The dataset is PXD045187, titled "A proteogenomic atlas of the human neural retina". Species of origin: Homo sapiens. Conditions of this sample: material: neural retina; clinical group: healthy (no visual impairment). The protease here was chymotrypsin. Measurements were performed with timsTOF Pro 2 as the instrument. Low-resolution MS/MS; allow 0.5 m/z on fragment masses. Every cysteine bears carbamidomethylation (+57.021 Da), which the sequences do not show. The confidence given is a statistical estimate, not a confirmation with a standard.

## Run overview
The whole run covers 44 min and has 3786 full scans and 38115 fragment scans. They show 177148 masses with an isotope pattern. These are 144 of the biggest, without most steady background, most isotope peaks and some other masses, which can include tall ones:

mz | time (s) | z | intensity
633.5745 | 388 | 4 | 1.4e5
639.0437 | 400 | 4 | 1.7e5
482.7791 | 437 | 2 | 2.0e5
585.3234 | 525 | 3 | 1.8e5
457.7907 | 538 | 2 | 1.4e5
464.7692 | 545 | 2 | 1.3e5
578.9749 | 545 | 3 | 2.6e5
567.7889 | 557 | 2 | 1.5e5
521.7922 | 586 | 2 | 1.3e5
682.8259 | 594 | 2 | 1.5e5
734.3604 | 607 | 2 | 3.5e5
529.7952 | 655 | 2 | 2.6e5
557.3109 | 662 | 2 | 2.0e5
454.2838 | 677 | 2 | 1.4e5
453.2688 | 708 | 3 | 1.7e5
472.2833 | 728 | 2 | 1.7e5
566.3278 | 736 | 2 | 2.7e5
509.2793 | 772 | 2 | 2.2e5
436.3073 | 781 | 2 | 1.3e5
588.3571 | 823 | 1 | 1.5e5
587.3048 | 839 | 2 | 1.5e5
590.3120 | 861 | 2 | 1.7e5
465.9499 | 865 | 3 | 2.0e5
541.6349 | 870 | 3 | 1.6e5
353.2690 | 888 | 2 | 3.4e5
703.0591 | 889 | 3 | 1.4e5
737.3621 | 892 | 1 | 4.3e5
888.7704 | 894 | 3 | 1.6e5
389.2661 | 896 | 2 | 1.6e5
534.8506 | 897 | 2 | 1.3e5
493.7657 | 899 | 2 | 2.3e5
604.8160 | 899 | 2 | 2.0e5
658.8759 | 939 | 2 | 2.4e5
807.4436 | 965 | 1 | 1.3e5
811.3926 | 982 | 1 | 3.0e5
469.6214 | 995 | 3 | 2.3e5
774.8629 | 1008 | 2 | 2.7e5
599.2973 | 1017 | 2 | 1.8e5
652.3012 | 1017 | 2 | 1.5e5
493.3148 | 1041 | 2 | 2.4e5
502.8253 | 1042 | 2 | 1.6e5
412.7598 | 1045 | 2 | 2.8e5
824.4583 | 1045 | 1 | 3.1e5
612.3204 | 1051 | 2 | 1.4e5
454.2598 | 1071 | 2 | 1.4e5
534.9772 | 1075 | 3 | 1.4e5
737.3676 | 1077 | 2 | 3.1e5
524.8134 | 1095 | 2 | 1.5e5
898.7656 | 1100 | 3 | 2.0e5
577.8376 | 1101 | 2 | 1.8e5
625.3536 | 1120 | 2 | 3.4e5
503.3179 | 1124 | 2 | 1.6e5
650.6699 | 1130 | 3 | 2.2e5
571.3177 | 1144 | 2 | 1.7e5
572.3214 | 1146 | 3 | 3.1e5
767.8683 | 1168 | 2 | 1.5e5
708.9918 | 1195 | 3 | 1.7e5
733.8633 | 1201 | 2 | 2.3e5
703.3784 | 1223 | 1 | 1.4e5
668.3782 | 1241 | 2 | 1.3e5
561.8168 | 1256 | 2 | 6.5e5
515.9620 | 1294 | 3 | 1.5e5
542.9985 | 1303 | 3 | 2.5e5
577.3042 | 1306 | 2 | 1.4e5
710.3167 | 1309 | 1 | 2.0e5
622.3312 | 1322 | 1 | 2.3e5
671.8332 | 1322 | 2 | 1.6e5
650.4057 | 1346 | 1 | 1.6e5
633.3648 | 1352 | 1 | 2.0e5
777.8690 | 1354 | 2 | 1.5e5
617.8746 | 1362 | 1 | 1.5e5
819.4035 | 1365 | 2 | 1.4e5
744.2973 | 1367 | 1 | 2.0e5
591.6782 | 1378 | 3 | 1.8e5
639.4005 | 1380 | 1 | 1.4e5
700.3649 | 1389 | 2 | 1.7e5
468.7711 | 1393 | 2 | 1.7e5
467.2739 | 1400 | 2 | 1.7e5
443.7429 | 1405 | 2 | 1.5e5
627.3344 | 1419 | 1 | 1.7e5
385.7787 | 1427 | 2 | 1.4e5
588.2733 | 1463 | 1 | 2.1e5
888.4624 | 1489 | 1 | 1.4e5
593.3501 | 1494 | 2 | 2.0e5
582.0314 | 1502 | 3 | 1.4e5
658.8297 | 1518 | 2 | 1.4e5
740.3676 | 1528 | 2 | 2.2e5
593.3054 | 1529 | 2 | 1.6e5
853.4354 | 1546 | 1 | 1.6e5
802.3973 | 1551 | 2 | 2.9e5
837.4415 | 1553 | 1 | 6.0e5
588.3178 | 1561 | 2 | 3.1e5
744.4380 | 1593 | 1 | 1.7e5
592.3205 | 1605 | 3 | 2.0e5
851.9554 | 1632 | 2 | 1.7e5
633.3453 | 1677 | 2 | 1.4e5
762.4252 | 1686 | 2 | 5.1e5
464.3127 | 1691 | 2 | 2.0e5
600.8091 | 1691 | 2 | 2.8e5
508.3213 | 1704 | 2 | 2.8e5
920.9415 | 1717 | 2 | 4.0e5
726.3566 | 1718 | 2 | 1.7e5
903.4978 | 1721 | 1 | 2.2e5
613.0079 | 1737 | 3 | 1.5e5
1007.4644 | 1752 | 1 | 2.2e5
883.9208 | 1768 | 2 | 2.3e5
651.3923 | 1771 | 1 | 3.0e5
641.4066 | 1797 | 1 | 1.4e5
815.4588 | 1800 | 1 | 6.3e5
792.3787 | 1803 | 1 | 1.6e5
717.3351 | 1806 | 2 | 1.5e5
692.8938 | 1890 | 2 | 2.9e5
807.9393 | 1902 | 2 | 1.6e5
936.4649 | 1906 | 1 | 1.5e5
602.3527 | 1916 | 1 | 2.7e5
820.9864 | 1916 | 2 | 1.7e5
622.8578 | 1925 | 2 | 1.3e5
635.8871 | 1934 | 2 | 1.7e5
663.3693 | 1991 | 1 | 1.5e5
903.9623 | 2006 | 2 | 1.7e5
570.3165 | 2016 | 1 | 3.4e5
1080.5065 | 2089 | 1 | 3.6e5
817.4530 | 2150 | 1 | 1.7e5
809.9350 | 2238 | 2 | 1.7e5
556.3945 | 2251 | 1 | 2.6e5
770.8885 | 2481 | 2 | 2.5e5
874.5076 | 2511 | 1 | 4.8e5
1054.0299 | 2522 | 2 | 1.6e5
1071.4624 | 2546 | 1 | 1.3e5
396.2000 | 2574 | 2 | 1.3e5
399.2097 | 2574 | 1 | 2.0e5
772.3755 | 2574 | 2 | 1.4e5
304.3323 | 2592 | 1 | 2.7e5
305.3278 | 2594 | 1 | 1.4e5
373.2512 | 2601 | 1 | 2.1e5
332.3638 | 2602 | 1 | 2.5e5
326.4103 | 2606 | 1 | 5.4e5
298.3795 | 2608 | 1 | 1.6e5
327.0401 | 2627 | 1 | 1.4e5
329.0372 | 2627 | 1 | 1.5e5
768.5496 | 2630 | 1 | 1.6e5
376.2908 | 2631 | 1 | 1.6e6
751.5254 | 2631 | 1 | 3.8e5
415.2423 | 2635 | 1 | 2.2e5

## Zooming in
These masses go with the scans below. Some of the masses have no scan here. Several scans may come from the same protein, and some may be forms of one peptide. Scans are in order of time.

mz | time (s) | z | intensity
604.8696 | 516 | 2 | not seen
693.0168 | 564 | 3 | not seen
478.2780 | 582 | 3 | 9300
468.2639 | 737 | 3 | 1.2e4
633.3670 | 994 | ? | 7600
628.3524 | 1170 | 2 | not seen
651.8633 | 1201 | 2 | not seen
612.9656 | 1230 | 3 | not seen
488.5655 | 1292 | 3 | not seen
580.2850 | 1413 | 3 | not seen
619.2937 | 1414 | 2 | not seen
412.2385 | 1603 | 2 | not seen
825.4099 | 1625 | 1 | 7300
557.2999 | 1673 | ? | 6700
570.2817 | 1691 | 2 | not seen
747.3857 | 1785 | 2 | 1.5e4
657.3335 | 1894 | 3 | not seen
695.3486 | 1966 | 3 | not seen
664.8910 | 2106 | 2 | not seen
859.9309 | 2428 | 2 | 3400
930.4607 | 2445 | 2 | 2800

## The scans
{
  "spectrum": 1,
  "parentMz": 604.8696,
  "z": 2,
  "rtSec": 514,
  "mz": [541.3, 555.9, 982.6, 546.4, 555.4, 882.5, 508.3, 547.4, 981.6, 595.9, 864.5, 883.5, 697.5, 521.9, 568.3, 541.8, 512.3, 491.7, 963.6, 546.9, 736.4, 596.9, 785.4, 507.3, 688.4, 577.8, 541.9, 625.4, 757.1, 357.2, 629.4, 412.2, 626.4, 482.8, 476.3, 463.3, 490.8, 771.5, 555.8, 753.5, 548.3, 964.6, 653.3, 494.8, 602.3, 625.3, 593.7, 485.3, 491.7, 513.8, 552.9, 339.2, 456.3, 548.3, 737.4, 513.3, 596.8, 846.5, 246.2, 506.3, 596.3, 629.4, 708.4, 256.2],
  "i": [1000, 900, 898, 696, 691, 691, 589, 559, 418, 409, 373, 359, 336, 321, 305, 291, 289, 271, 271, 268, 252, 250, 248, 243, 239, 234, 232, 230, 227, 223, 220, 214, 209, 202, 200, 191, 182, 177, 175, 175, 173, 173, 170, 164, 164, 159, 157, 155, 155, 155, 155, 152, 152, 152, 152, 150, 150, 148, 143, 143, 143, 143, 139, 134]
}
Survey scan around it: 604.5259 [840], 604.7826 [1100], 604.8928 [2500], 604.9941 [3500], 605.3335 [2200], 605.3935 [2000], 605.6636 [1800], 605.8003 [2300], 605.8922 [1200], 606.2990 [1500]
Potential peptides: {"VKVEKIHEKV": "99%"}
Fragment annotation:
mz,ion
246.2,y(2)
357.2,y(3)-18
456.3,b(4)
512.3,y(4)
546.4,b(9)^2 or y(9)-18^2
555.4,y(9)^2
595.9,prec-18^2
625.4,y(5)
697.5,b(6)
736.4,y(6)-17
737.4,y(6)-17 iso1
753.5,y(6)
882.5,y(7)
883.5,y(7) iso1
963.6,b(8)
981.6,y(8)

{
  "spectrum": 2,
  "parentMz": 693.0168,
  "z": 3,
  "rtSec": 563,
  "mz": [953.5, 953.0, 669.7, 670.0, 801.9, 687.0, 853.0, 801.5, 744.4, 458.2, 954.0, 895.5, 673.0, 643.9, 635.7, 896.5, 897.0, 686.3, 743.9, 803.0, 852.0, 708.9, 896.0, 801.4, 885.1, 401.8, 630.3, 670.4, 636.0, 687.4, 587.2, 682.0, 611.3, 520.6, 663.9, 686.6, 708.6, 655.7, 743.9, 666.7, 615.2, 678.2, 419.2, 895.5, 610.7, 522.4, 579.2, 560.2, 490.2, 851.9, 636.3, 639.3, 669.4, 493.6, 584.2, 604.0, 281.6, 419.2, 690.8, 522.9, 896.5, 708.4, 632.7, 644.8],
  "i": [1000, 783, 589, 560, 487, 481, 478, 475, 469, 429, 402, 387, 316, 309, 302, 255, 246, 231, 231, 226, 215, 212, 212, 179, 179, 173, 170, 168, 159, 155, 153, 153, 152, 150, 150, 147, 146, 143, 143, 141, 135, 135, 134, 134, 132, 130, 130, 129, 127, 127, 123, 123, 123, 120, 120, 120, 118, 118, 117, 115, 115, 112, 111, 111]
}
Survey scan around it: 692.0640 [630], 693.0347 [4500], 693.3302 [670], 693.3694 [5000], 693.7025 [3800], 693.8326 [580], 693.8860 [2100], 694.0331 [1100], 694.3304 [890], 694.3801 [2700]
Potential peptides: no confident match

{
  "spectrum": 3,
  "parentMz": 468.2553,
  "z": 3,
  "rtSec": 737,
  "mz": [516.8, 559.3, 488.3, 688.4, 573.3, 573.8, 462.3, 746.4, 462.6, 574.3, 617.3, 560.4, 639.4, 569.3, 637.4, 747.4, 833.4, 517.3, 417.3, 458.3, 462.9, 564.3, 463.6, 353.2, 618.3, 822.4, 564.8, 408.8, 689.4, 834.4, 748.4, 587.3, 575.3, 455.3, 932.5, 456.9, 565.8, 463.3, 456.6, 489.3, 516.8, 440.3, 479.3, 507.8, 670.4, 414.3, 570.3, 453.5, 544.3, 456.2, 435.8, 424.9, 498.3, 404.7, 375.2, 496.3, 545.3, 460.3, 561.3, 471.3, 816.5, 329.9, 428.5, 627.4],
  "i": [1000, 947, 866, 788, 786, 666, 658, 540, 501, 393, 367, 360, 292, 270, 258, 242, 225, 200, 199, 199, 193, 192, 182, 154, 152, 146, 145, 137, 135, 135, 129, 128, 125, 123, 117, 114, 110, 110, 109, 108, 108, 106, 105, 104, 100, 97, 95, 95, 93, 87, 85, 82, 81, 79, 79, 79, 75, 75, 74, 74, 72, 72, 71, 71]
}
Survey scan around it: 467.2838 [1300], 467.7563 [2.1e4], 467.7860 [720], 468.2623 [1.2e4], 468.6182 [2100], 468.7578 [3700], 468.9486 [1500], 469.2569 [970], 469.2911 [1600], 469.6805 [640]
Potential peptides: {"EKITDKEAAERL": "99%"}
Fragment annotation:
mz,ion
353.2,b(3)-18
408.8,y(7)^2
417.3,y(3)
455.3,b(4)-17
458.3,b(8)^2
462.3,prec-18^3
471.3,y(4)-17
488.3,y(4)
489.3,y(4) iso1
516.8,y(9)^2
559.3,y(5)
560.4,y(5) iso1
569.3,b(5)-18
570.3,b(5)-18 iso1
573.3,y(10)^2
587.3,b(5)
627.4,b(11)-18^2
637.4,y(11)^2
688.4,y(6)
689.4,y(6) iso1
816.5,y(7)

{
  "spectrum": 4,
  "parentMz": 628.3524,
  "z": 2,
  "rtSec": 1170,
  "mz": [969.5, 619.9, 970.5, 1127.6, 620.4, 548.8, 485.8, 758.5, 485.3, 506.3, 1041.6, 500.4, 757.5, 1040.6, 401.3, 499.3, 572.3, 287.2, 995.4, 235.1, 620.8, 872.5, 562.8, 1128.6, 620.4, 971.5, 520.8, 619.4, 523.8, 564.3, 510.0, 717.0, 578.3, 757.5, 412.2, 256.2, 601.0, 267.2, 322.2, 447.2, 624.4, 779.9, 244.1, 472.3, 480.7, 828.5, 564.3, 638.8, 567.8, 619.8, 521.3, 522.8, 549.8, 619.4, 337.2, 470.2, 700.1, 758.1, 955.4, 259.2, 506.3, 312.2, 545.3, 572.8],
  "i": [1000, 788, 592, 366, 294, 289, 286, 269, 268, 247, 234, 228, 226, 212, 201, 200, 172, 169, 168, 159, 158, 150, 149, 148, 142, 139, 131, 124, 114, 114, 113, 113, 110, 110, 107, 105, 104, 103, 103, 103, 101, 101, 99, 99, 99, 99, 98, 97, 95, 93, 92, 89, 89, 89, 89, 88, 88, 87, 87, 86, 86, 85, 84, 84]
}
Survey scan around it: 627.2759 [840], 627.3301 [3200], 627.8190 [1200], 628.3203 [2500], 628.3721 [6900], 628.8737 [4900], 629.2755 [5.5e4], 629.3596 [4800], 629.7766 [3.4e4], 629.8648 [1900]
Potential peptides: {"KSAPDQEVRIL": "99%"}
Fragment annotation:
mz,ion
259.2,a(3)
287.2,b(3)
401.3,y(3)
485.3,y(8)^2
499.3,b(5)
500.4,y(4)
520.8,y(9)^2
564.3,y(10)^2
619.4,prec-18^2
757.5,y(6)
872.5,y(7)
969.5,y(8)
970.5,y(8) iso1
1040.6,y(9)
1127.6,y(10)
1128.6,y(10) iso1

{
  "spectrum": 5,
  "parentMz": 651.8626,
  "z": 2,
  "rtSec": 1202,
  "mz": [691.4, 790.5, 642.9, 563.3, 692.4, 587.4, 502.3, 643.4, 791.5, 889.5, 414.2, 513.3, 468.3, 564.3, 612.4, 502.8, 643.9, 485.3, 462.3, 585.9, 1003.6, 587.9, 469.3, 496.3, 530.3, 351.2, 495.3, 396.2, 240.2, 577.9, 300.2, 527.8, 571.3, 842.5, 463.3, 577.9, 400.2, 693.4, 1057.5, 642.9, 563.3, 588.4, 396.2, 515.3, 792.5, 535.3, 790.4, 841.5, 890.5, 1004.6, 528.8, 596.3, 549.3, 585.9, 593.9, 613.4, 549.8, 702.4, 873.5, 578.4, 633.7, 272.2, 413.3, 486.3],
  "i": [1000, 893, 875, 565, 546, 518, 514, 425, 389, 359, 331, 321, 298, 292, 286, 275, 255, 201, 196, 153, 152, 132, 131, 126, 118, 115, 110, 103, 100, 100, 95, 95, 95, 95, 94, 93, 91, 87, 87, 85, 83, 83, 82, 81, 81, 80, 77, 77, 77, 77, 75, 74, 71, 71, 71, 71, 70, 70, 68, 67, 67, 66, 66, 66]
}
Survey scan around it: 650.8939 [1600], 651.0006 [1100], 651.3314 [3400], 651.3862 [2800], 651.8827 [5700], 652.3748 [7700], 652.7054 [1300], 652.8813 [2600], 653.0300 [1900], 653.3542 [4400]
Potential peptides: {"EGLNVVKTGRVM": "99%"}
Fragment annotation:
mz,ion
272.2,a(3)
300.2,b(3)
396.2,b(4)-18
414.2,b(4)
462.3,y(4)
485.3,a(5)
495.3,b(5)-18
496.3,b(5)-17
502.3,y(9)^2
513.3,b(5)
527.8,b(10)^2
549.8,y(10)-18^2
563.3,y(5)
578.4,y(11)-18^2
587.4,y(11)^2
612.4,b(6)
613.4,b(6) iso1
642.9,prec-18^2
691.4,y(6)
692.4,y(6) iso1
790.5,y(7)
791.5,y(7) iso1
841.5,b(8)
889.5,y(8)
890.5,y(8) iso1
1003.6,y(9)
1004.6,y(9) iso1

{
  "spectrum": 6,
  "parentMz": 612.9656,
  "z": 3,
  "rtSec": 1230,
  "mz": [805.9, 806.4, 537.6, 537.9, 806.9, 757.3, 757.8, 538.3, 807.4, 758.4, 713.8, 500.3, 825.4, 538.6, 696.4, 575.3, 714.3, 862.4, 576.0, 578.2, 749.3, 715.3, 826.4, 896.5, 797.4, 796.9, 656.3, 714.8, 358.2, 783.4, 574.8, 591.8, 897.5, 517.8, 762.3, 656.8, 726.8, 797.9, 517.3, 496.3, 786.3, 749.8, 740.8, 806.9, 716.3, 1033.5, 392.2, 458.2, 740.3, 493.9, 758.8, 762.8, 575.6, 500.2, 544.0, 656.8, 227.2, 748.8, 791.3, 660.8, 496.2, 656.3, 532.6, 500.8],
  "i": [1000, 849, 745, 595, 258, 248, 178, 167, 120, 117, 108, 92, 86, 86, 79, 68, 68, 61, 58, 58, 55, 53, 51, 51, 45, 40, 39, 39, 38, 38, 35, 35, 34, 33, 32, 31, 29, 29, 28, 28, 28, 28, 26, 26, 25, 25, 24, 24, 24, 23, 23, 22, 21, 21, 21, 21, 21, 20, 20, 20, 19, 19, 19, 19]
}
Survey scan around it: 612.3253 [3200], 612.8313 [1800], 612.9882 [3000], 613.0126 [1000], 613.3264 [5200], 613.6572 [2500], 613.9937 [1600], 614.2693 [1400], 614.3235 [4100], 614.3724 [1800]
Potential peptides: {"ILPSDYDHAEAEARHL": "99%"}
Fragment annotation:
mz,ion
227.2,b(2)
496.3,y(4)
517.3,y(9)^2
537.6,y(14)^3
574.8,y(10)^2
656.3,y(11)^2
696.4,y(6)
713.8,y(12)^2
757.3,y(13)^2
805.9,y(14)^2
825.4,y(7)
826.4,y(7) iso1
862.4,y(15)^2
896.5,y(8)
897.5,y(8) iso1
1033.5,y(9)

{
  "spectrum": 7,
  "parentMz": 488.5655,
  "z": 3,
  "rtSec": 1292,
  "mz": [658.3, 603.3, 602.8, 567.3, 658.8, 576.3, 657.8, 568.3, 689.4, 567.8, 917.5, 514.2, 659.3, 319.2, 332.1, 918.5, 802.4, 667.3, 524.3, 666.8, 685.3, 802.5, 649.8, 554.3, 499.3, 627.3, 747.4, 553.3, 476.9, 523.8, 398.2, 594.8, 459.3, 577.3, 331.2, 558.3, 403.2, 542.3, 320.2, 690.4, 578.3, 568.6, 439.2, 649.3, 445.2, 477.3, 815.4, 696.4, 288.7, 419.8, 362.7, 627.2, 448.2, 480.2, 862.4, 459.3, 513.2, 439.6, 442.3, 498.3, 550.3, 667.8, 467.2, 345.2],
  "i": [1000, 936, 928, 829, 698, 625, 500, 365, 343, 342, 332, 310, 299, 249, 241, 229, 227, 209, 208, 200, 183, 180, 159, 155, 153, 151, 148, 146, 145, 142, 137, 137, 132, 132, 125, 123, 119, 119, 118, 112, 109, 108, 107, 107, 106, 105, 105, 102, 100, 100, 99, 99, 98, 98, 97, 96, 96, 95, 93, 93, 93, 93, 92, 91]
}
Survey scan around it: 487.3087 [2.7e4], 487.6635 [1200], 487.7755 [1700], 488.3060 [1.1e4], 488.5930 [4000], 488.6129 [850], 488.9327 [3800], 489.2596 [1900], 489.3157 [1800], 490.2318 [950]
Potential peptides: {"MQASEDLLKEHY": "99%"}
Fragment annotation:
mz,ion
319.2,y(2)
331.2,b(3)
448.2,y(3)
459.3,y(7)^2
523.8,y(8)^2
558.3,y(4)-18 or y(9)-18^2
567.3,y(9)^2
576.3,y(4)
577.3,y(4) iso1
602.8,y(10)^2
666.8,y(11)^2
689.4,y(5)
690.4,y(5) iso1
802.4,y(6)
917.5,y(7)
918.5,y(7) iso1

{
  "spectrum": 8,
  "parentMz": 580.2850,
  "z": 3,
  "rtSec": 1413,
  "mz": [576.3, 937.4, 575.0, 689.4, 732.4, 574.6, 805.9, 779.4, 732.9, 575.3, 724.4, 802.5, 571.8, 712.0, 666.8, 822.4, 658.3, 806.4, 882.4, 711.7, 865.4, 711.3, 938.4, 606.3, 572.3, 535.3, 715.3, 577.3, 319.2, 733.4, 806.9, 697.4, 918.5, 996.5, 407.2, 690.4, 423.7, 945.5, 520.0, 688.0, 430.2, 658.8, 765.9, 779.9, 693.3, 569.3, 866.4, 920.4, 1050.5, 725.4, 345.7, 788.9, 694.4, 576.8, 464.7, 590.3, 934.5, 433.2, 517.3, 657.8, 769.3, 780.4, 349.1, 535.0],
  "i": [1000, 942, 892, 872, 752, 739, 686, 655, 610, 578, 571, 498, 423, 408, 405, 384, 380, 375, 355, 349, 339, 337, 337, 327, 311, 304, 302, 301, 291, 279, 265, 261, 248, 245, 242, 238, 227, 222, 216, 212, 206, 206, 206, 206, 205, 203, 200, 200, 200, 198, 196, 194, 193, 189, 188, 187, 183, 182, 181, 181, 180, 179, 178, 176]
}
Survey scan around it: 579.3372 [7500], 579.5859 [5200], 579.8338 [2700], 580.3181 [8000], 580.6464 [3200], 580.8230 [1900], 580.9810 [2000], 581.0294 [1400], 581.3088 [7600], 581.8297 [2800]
Against scan 7, this peptide measures about 275.16 Da heavier. Shared peaks include that scan's y(2), y(4), y(5), y(6) and y(11)^2. Moved by the same mass: that scan's b(3) to 606.3 (b(5) here).
Potential peptides: {"KFMQASEDLLKEHY": "99%"}
Fragment annotation:
mz,ion
319.2,y(2)
407.2,b(3)
430.2,y(3)-18
535.3,b(4)
574.6,prec-18^3
576.3,y(4)
606.3,b(5)
666.8,y(11)^2
689.4,y(5)
690.4,y(5) iso1
693.3,b(6)
711.3,b(12)^2
732.4,y(12)^2
779.4,b(13)^2
802.5,y(6)
805.9,y(13)^2
822.4,b(7)
937.4,b(8)
938.4,b(8) iso1
1050.5,b(9)

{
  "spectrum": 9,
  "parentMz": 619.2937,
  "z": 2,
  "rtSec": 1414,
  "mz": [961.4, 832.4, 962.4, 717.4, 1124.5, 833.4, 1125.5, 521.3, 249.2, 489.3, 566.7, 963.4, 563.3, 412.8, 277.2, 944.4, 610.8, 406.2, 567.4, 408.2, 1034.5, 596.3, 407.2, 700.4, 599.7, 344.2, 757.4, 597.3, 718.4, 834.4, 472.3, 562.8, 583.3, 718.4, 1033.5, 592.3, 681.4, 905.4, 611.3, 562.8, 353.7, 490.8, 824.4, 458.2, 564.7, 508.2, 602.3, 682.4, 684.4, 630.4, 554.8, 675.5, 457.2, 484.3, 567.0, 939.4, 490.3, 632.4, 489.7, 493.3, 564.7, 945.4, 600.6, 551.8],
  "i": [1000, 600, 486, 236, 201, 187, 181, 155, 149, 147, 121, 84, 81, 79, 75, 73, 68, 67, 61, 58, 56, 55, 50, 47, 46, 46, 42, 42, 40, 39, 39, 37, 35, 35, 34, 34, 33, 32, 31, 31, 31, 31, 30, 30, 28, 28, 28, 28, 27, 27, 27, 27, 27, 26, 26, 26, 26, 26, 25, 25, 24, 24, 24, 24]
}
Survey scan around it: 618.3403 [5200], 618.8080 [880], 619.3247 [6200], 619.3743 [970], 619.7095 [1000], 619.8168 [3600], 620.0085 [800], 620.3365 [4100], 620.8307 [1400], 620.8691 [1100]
Potential peptides: {"IYEDVERQW": "99%"}
Fragment annotation:
mz,ion
249.2,a(2)
277.2,b(2)
406.2,b(3)
489.3,y(3)
521.3,b(4)
562.8,y(8)^2
592.3,a(5)
602.3,b(5)-18
700.4,y(5)-17
717.4,y(5)
718.4,y(5) iso1
832.4,y(6)
833.4,y(6) iso1
905.4,b(7)
944.4,y(7)-17
945.4,y(7)-17 iso1
961.4,y(7)
962.4,y(7) iso1
1033.5,b(8)
1124.5,y(8)
1125.5,y(8) iso1

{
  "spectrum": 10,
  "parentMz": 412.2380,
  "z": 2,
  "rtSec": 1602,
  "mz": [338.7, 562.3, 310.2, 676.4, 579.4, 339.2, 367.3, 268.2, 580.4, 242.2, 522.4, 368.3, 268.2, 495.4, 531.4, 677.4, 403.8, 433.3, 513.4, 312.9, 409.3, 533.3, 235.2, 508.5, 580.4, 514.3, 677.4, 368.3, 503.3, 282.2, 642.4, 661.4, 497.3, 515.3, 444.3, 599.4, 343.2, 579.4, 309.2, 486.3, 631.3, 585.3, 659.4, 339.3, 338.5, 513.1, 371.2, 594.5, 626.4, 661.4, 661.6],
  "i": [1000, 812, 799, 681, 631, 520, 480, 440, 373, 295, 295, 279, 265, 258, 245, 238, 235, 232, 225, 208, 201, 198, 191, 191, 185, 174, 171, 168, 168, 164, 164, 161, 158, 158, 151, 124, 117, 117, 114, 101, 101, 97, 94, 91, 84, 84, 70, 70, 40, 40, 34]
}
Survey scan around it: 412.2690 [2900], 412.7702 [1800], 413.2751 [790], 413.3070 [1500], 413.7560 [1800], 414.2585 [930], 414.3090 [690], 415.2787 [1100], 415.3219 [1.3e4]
Potential peptides: {"FPGLVKY": "99%"}
Fragment annotation:
mz,ion
310.2,y(2)
338.7,y(6)^2
409.3,y(3)
522.4,y(4)
579.4,y(5)
642.4,b(6)
659.4,y(6)-17
676.4,y(6)
677.4,y(6) iso1

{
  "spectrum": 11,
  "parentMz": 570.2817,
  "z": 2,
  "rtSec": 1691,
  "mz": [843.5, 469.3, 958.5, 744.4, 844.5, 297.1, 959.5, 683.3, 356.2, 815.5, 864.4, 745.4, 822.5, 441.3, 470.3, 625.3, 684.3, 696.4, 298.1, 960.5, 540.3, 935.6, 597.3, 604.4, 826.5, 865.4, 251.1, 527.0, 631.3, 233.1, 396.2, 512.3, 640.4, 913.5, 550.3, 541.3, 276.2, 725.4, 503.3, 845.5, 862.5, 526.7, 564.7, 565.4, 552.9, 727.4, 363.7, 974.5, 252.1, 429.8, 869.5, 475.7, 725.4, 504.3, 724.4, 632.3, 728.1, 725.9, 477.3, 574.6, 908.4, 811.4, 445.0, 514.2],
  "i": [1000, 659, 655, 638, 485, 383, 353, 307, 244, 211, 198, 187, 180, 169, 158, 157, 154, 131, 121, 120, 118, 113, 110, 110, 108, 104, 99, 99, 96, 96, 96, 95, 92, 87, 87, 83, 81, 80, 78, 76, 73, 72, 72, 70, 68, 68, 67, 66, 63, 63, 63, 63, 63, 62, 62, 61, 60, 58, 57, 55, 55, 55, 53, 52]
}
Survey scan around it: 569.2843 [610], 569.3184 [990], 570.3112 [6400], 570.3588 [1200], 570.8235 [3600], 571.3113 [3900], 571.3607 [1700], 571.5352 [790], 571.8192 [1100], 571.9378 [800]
Potential peptides: {"FKPEELVDY": "99%"}
Fragment annotation:
mz,ion
276.2,b(2)
297.1,y(2)
356.2,b(3)-17
396.2,y(3)
631.3,b(5)
727.4,b(6)-17
744.4,b(6)
745.4,b(6) iso1
815.5,a(7)
826.5,b(7)-17
843.5,b(7)
844.5,b(7) iso1
864.4,y(7)
865.4,y(7) iso1
958.5,b(8)
959.5,b(8) iso1
974.5,y(8)-18

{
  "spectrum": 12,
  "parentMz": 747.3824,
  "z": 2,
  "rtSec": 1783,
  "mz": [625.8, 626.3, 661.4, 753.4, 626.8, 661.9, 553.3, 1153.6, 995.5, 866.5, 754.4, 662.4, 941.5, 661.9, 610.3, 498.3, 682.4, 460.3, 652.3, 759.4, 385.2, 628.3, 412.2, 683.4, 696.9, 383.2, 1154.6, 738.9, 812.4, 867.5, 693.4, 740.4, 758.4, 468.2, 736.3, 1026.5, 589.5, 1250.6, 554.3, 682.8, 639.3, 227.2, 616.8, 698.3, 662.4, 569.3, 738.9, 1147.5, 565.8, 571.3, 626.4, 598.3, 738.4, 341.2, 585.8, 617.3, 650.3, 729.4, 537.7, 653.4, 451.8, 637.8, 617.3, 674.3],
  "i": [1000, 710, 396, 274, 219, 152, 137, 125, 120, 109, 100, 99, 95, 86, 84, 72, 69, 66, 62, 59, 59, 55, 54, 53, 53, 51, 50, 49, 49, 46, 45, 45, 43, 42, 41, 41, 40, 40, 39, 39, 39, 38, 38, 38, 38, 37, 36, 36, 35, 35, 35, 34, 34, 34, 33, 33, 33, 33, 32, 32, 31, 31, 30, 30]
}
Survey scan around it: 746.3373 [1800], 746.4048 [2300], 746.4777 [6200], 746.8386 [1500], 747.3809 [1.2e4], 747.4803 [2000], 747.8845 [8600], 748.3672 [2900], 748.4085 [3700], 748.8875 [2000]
Potential peptides: {"TAAPASEIAEGLNLH": "99%"}
Fragment annotation:
mz,ion
341.2,b(4)
383.2,y(3)
412.2,b(5)
498.3,y(9)^2
553.3,y(5)
554.3,y(5) iso1
610.3,b(7)-18
625.8,y(12)^2
628.3,b(7)
661.4,y(13)^2
682.4,y(6)
696.9,y(14)^2
736.3,y(7)-17
738.4,prec-18^2
753.4,y(7)
754.4,y(7) iso1
812.4,b(9)
866.5,y(8)
867.5,y(8) iso1
941.5,b(10)
995.5,y(9)
1153.6,y(11)
1154.6,y(11) iso1
1250.6,y(12)

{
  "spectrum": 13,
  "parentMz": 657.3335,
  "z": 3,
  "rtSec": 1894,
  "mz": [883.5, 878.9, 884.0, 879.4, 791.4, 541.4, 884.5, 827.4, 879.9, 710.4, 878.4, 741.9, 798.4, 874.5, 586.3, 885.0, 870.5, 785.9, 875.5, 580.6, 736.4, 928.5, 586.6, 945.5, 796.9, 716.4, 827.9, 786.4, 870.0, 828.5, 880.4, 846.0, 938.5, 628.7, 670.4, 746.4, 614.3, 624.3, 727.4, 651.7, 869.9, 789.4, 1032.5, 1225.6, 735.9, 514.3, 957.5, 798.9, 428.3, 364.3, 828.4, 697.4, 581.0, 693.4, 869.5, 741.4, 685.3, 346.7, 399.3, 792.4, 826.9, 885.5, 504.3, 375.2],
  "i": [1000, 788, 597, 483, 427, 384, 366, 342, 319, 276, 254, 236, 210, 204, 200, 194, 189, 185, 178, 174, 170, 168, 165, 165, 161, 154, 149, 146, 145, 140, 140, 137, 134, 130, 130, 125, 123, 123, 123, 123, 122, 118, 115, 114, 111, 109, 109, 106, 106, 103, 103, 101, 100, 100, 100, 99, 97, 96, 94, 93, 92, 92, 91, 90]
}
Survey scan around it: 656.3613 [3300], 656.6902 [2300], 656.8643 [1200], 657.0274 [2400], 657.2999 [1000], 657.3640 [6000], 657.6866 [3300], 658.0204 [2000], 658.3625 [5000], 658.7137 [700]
Potential peptides: {"IIHGSDSVESAEKEIGLW": "99%"}
Fragment annotation:
mz,ion
364.3,b(3)
375.2,y(3)
710.4,b(7)
741.9,b(14)^2
791.4,b(8)-18
792.4,b(8)-18 iso1
798.4,b(15)^2
826.9,b(16)^2
874.5,y(7)
883.5,b(17)^2
938.5,b(9)
945.5,y(8)
1032.5,y(9)
1225.6,b(12)

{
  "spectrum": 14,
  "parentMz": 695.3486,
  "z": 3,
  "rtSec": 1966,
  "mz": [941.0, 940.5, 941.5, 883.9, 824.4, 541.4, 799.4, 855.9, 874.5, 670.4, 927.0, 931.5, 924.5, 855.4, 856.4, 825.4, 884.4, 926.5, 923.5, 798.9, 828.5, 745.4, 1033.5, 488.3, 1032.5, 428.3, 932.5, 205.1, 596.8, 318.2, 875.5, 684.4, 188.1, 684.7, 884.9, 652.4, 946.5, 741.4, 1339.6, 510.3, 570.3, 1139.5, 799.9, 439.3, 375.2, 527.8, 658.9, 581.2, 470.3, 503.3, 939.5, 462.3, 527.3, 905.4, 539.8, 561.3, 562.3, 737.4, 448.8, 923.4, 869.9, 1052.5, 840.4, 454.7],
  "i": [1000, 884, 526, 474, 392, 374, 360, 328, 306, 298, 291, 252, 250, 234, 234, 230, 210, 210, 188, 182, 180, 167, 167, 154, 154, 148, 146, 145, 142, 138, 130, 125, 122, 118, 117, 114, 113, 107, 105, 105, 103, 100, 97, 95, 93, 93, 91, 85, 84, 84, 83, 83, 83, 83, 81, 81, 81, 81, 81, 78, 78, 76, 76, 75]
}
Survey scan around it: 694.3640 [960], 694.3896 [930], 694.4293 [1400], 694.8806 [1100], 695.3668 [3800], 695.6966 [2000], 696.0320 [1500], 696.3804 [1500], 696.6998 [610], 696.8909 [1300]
Relative to scan 13, this peptide measures about 114.05 Da heavier. Shared peaks include that scan's y(3), y(7) and y(9). Moved by the same mass, divided by the ion's charge: scan 13's b(7) to 824.4 (b(8) here), b(9) to 1052.5 (b(10) here), b(12) to 1339.6 (b(13) here), b(14)^2 to 798.9 (b(15)^2 here), b(15)^2 to 855.4 (b(16)^2 here).
Potential peptides: {"NIIHGSDSVESAEKEIGLW": "99%"}
Fragment annotation:
mz,ion
205.1,y(1)
318.2,y(2)
375.2,y(3)
462.3,b(9)^2
470.3,y(4)-18
488.3,y(4)
561.3,b(11)-18^2
570.3,b(11)^2
581.2,y(10)^2
596.8,b(12)-18^2
670.4,b(13)^2
737.4,b(7)
745.4,y(6)
798.9,b(15)^2
824.4,b(8)
825.4,b(8) iso1
855.4,b(16)^2
856.4,y(7)-18
874.5,y(7)
875.5,y(7) iso1
883.9,b(17)^2
905.4,b(9)-18
923.5,b(9)
931.5,b(18)-18^2
941.0,b(18)^2
1032.5,y(9)
1052.5,b(10)
1139.5,b(11)
1339.6,b(13)

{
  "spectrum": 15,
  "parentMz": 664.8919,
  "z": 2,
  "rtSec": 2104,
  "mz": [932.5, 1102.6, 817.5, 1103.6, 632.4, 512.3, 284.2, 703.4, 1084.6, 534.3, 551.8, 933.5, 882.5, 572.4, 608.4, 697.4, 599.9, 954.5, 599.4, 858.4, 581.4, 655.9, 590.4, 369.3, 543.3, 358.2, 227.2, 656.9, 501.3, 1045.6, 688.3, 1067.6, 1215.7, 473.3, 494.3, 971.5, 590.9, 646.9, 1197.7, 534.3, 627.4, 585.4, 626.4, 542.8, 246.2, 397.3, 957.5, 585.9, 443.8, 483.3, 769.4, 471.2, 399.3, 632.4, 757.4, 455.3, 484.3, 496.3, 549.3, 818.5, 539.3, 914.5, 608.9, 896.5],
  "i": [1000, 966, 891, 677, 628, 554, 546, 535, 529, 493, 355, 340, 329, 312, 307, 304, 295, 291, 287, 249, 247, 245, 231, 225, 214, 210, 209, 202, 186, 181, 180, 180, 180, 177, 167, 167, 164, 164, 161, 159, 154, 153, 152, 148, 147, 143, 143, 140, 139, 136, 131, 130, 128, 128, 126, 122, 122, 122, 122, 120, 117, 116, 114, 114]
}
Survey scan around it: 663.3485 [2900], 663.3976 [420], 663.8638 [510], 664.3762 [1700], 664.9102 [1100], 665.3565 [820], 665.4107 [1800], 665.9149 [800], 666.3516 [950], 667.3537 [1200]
Potential peptides: {"LLGLDNAGKTTLL": "99%"}
Fragment annotation:
mz,ion
227.2,b(2)
284.2,b(3)
369.3,a(4)
397.3,b(4)
494.3,b(5)-18
512.3,b(5)
542.8,b(11)^2 or y(11)-18^2
551.8,y(11)^2
599.4,b(12)^2 or y(12)-18^2
608.4,y(12)^2 or b(6)-18
626.4,b(6)
632.4,y(6)
655.9,prec-18^2
697.4,b(7)
703.4,y(7)
817.5,y(8)
818.5,y(8) iso1
882.5,b(9)
914.5,y(9)-18
932.5,y(9)
933.5,y(9) iso1
1045.6,y(10)
1067.6,b(11)-17
1084.6,b(11)
1102.6,y(11)
1103.6,y(11) iso1
1197.7,b(12)
1215.7,y(12)

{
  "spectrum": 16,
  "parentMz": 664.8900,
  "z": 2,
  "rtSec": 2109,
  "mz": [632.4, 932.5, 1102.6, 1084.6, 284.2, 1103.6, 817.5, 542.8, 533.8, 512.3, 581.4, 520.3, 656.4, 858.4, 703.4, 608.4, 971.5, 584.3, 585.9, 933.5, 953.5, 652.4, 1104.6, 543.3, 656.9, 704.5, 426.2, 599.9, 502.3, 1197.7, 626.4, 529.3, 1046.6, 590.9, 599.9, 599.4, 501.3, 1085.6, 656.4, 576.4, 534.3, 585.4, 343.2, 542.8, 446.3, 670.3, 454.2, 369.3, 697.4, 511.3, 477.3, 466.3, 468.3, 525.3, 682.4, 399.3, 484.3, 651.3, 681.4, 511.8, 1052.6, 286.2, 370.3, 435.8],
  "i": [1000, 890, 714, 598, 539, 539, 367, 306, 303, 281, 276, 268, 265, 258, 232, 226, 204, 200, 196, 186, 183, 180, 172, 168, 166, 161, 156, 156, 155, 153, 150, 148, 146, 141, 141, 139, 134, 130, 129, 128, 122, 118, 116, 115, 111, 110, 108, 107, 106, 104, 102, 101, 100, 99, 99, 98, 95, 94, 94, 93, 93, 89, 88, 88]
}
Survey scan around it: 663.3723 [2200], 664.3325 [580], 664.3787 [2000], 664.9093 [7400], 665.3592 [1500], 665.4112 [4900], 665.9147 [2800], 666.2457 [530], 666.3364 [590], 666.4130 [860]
Same precursor as scan 15 and at about the same time. The peaks in common include scan 15's b(7), b(11), b(12), y(6), y(7), y(8), y(9) and y(11).
Potential peptides: {"LLGLDNAGKTTLL": "99%"}
Fragment annotation:
mz,ion
284.2,b(3)
369.3,a(4)
484.3,a(5)
512.3,b(5)
542.8,b(11)^2 or y(11)-18^2
608.4,b(6)-18 or y(12)^2
626.4,b(6)
632.4,y(6)
697.4,b(7)
703.4,y(7)
817.5,y(8)
932.5,y(9)
933.5,y(9) iso1
1084.6,b(11)
1102.6,y(11)
1103.6,y(11) iso1
1197.7,b(12)

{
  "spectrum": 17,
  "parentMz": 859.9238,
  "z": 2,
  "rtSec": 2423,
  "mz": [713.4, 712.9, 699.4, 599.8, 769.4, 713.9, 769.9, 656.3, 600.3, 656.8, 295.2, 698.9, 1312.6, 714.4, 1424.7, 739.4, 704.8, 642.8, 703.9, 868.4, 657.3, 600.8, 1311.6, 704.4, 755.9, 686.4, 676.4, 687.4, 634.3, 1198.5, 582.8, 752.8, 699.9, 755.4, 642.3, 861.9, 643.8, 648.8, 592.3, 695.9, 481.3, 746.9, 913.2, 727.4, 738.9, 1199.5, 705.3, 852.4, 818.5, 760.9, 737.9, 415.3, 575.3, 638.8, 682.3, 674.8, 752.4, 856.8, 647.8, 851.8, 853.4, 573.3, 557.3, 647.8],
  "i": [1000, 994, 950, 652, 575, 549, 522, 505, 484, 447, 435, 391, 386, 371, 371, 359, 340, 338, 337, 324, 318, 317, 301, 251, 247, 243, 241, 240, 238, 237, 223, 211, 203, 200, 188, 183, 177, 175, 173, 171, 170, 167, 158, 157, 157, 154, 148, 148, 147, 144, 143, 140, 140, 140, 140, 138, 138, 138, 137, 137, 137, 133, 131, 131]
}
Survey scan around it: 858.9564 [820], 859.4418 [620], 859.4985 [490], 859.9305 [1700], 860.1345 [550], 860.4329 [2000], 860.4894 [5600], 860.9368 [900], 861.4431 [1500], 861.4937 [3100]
Potential peptides: {"WKNYFENTDILIY": "99%"}
Fragment annotation:
mz,ion
295.2,y(2)
575.3,b(4)-17
592.3,b(4)
599.8,b(9)^2
656.3,b(10)^2
712.9,b(11)^2
739.4,b(5)
769.4,b(12)^2
868.4,b(6)
1198.5,b(9)
1199.5,b(9) iso1
1311.6,b(10)
1424.7,b(11)

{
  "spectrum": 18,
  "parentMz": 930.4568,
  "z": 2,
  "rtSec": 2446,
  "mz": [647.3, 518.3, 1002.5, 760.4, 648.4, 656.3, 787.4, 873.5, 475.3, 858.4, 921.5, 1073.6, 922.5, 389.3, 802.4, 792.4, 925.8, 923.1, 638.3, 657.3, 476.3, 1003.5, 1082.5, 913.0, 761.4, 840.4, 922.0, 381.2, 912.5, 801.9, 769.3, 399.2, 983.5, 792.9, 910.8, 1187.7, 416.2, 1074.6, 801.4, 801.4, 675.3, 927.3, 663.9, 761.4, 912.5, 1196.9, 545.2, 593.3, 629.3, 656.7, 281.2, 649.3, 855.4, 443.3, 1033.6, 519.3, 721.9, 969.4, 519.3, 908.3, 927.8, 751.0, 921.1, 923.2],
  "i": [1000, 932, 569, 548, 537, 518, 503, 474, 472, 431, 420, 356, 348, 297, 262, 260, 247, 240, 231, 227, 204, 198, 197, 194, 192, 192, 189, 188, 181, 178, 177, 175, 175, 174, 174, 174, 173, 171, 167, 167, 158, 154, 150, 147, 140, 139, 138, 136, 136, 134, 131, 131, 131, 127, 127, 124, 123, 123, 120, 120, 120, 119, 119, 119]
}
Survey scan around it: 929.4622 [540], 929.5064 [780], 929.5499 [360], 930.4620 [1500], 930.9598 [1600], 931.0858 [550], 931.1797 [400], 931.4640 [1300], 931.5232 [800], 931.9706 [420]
Potential peptides: {"EETGQELAELLEEEKL": "99%"}
Fragment annotation:
mz,ion
389.3,y(3)
399.2,b(4)-18
518.3,y(4)
519.3,y(4) iso1
545.2,b(5)
629.3,y(5)-18
647.3,y(5)
648.4,y(5) iso1
656.3,b(6)-18
751.0,y(13)^2
760.4,y(6)
761.4,y(6) iso1
769.3,b(7)-18
787.4,b(7)
801.4,y(14)^2
840.4,b(8)-18
858.4,b(8)
873.5,y(7)
921.5,prec-18^2
969.4,b(9)-18
1002.5,y(8)
1003.5,y(8) iso1
1073.6,y(9)
1074.6,y(9) iso1
1082.5,b(10)-18

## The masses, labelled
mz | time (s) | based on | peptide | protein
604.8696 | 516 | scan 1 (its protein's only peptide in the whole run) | VKVEKIHEKV | CKAP4 (rests on one peptide)
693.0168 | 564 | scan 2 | unknown | -
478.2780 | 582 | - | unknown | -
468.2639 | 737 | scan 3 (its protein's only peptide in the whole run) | EKITDKEAAERL | RPRD1B (rests on one peptide)
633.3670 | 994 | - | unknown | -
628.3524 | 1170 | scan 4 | KSAPDQEVRIL | ARL3
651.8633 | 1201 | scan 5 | EGLNVVKTGRVM | NME1 (or a close relative)
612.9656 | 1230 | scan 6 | ILPSDYDHAEAEARHL | CALU
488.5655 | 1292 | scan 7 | MQASEDLLKEHY | NME1 (or a close relative)
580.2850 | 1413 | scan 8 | KFMQASEDLLKEHY | NME1 (or a close relative)
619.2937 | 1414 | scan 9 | IYEDVERQW | CALU
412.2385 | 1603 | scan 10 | FPGLVKY | a variant or close relative of NME1
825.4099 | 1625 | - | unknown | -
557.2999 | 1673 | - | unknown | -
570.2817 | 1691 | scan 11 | FKPEELVDY | a variant or close relative of NME1
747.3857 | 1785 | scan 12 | TAAPASEIAEGLNLH | ARL3
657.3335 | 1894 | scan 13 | IIHGSDSVESAEKEIGLW | NME1
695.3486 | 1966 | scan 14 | NIIHGSDSVESAEKEIGLW | NME1
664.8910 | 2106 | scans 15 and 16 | LLGLDNAGKTTLL | ARL3
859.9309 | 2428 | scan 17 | WKNYFENTDILIY | ARL3
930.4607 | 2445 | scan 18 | EETGQELAELLEEEKL | ARL3

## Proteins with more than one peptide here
- Scans 4, 12, 15, 16, 17 and 18: 5 peptides of ADP-ribosylation factor-like protein 3 (ARL3, P36405). These scans cover residues 11-34, 78-90, 101-116 and 132-146 of its 182 residues.
- Scans 5, 7, 8, 10, 11, 13 and 14: 7 peptides of Nucleoside diphosphate kinase A (NME1, P15531) or of its close relatives.
- Scans 6 and 9: 2 peptides of Calumenin (CALU, O43852). These scans cover residues 105-113 and 258-273 of its 315 residues.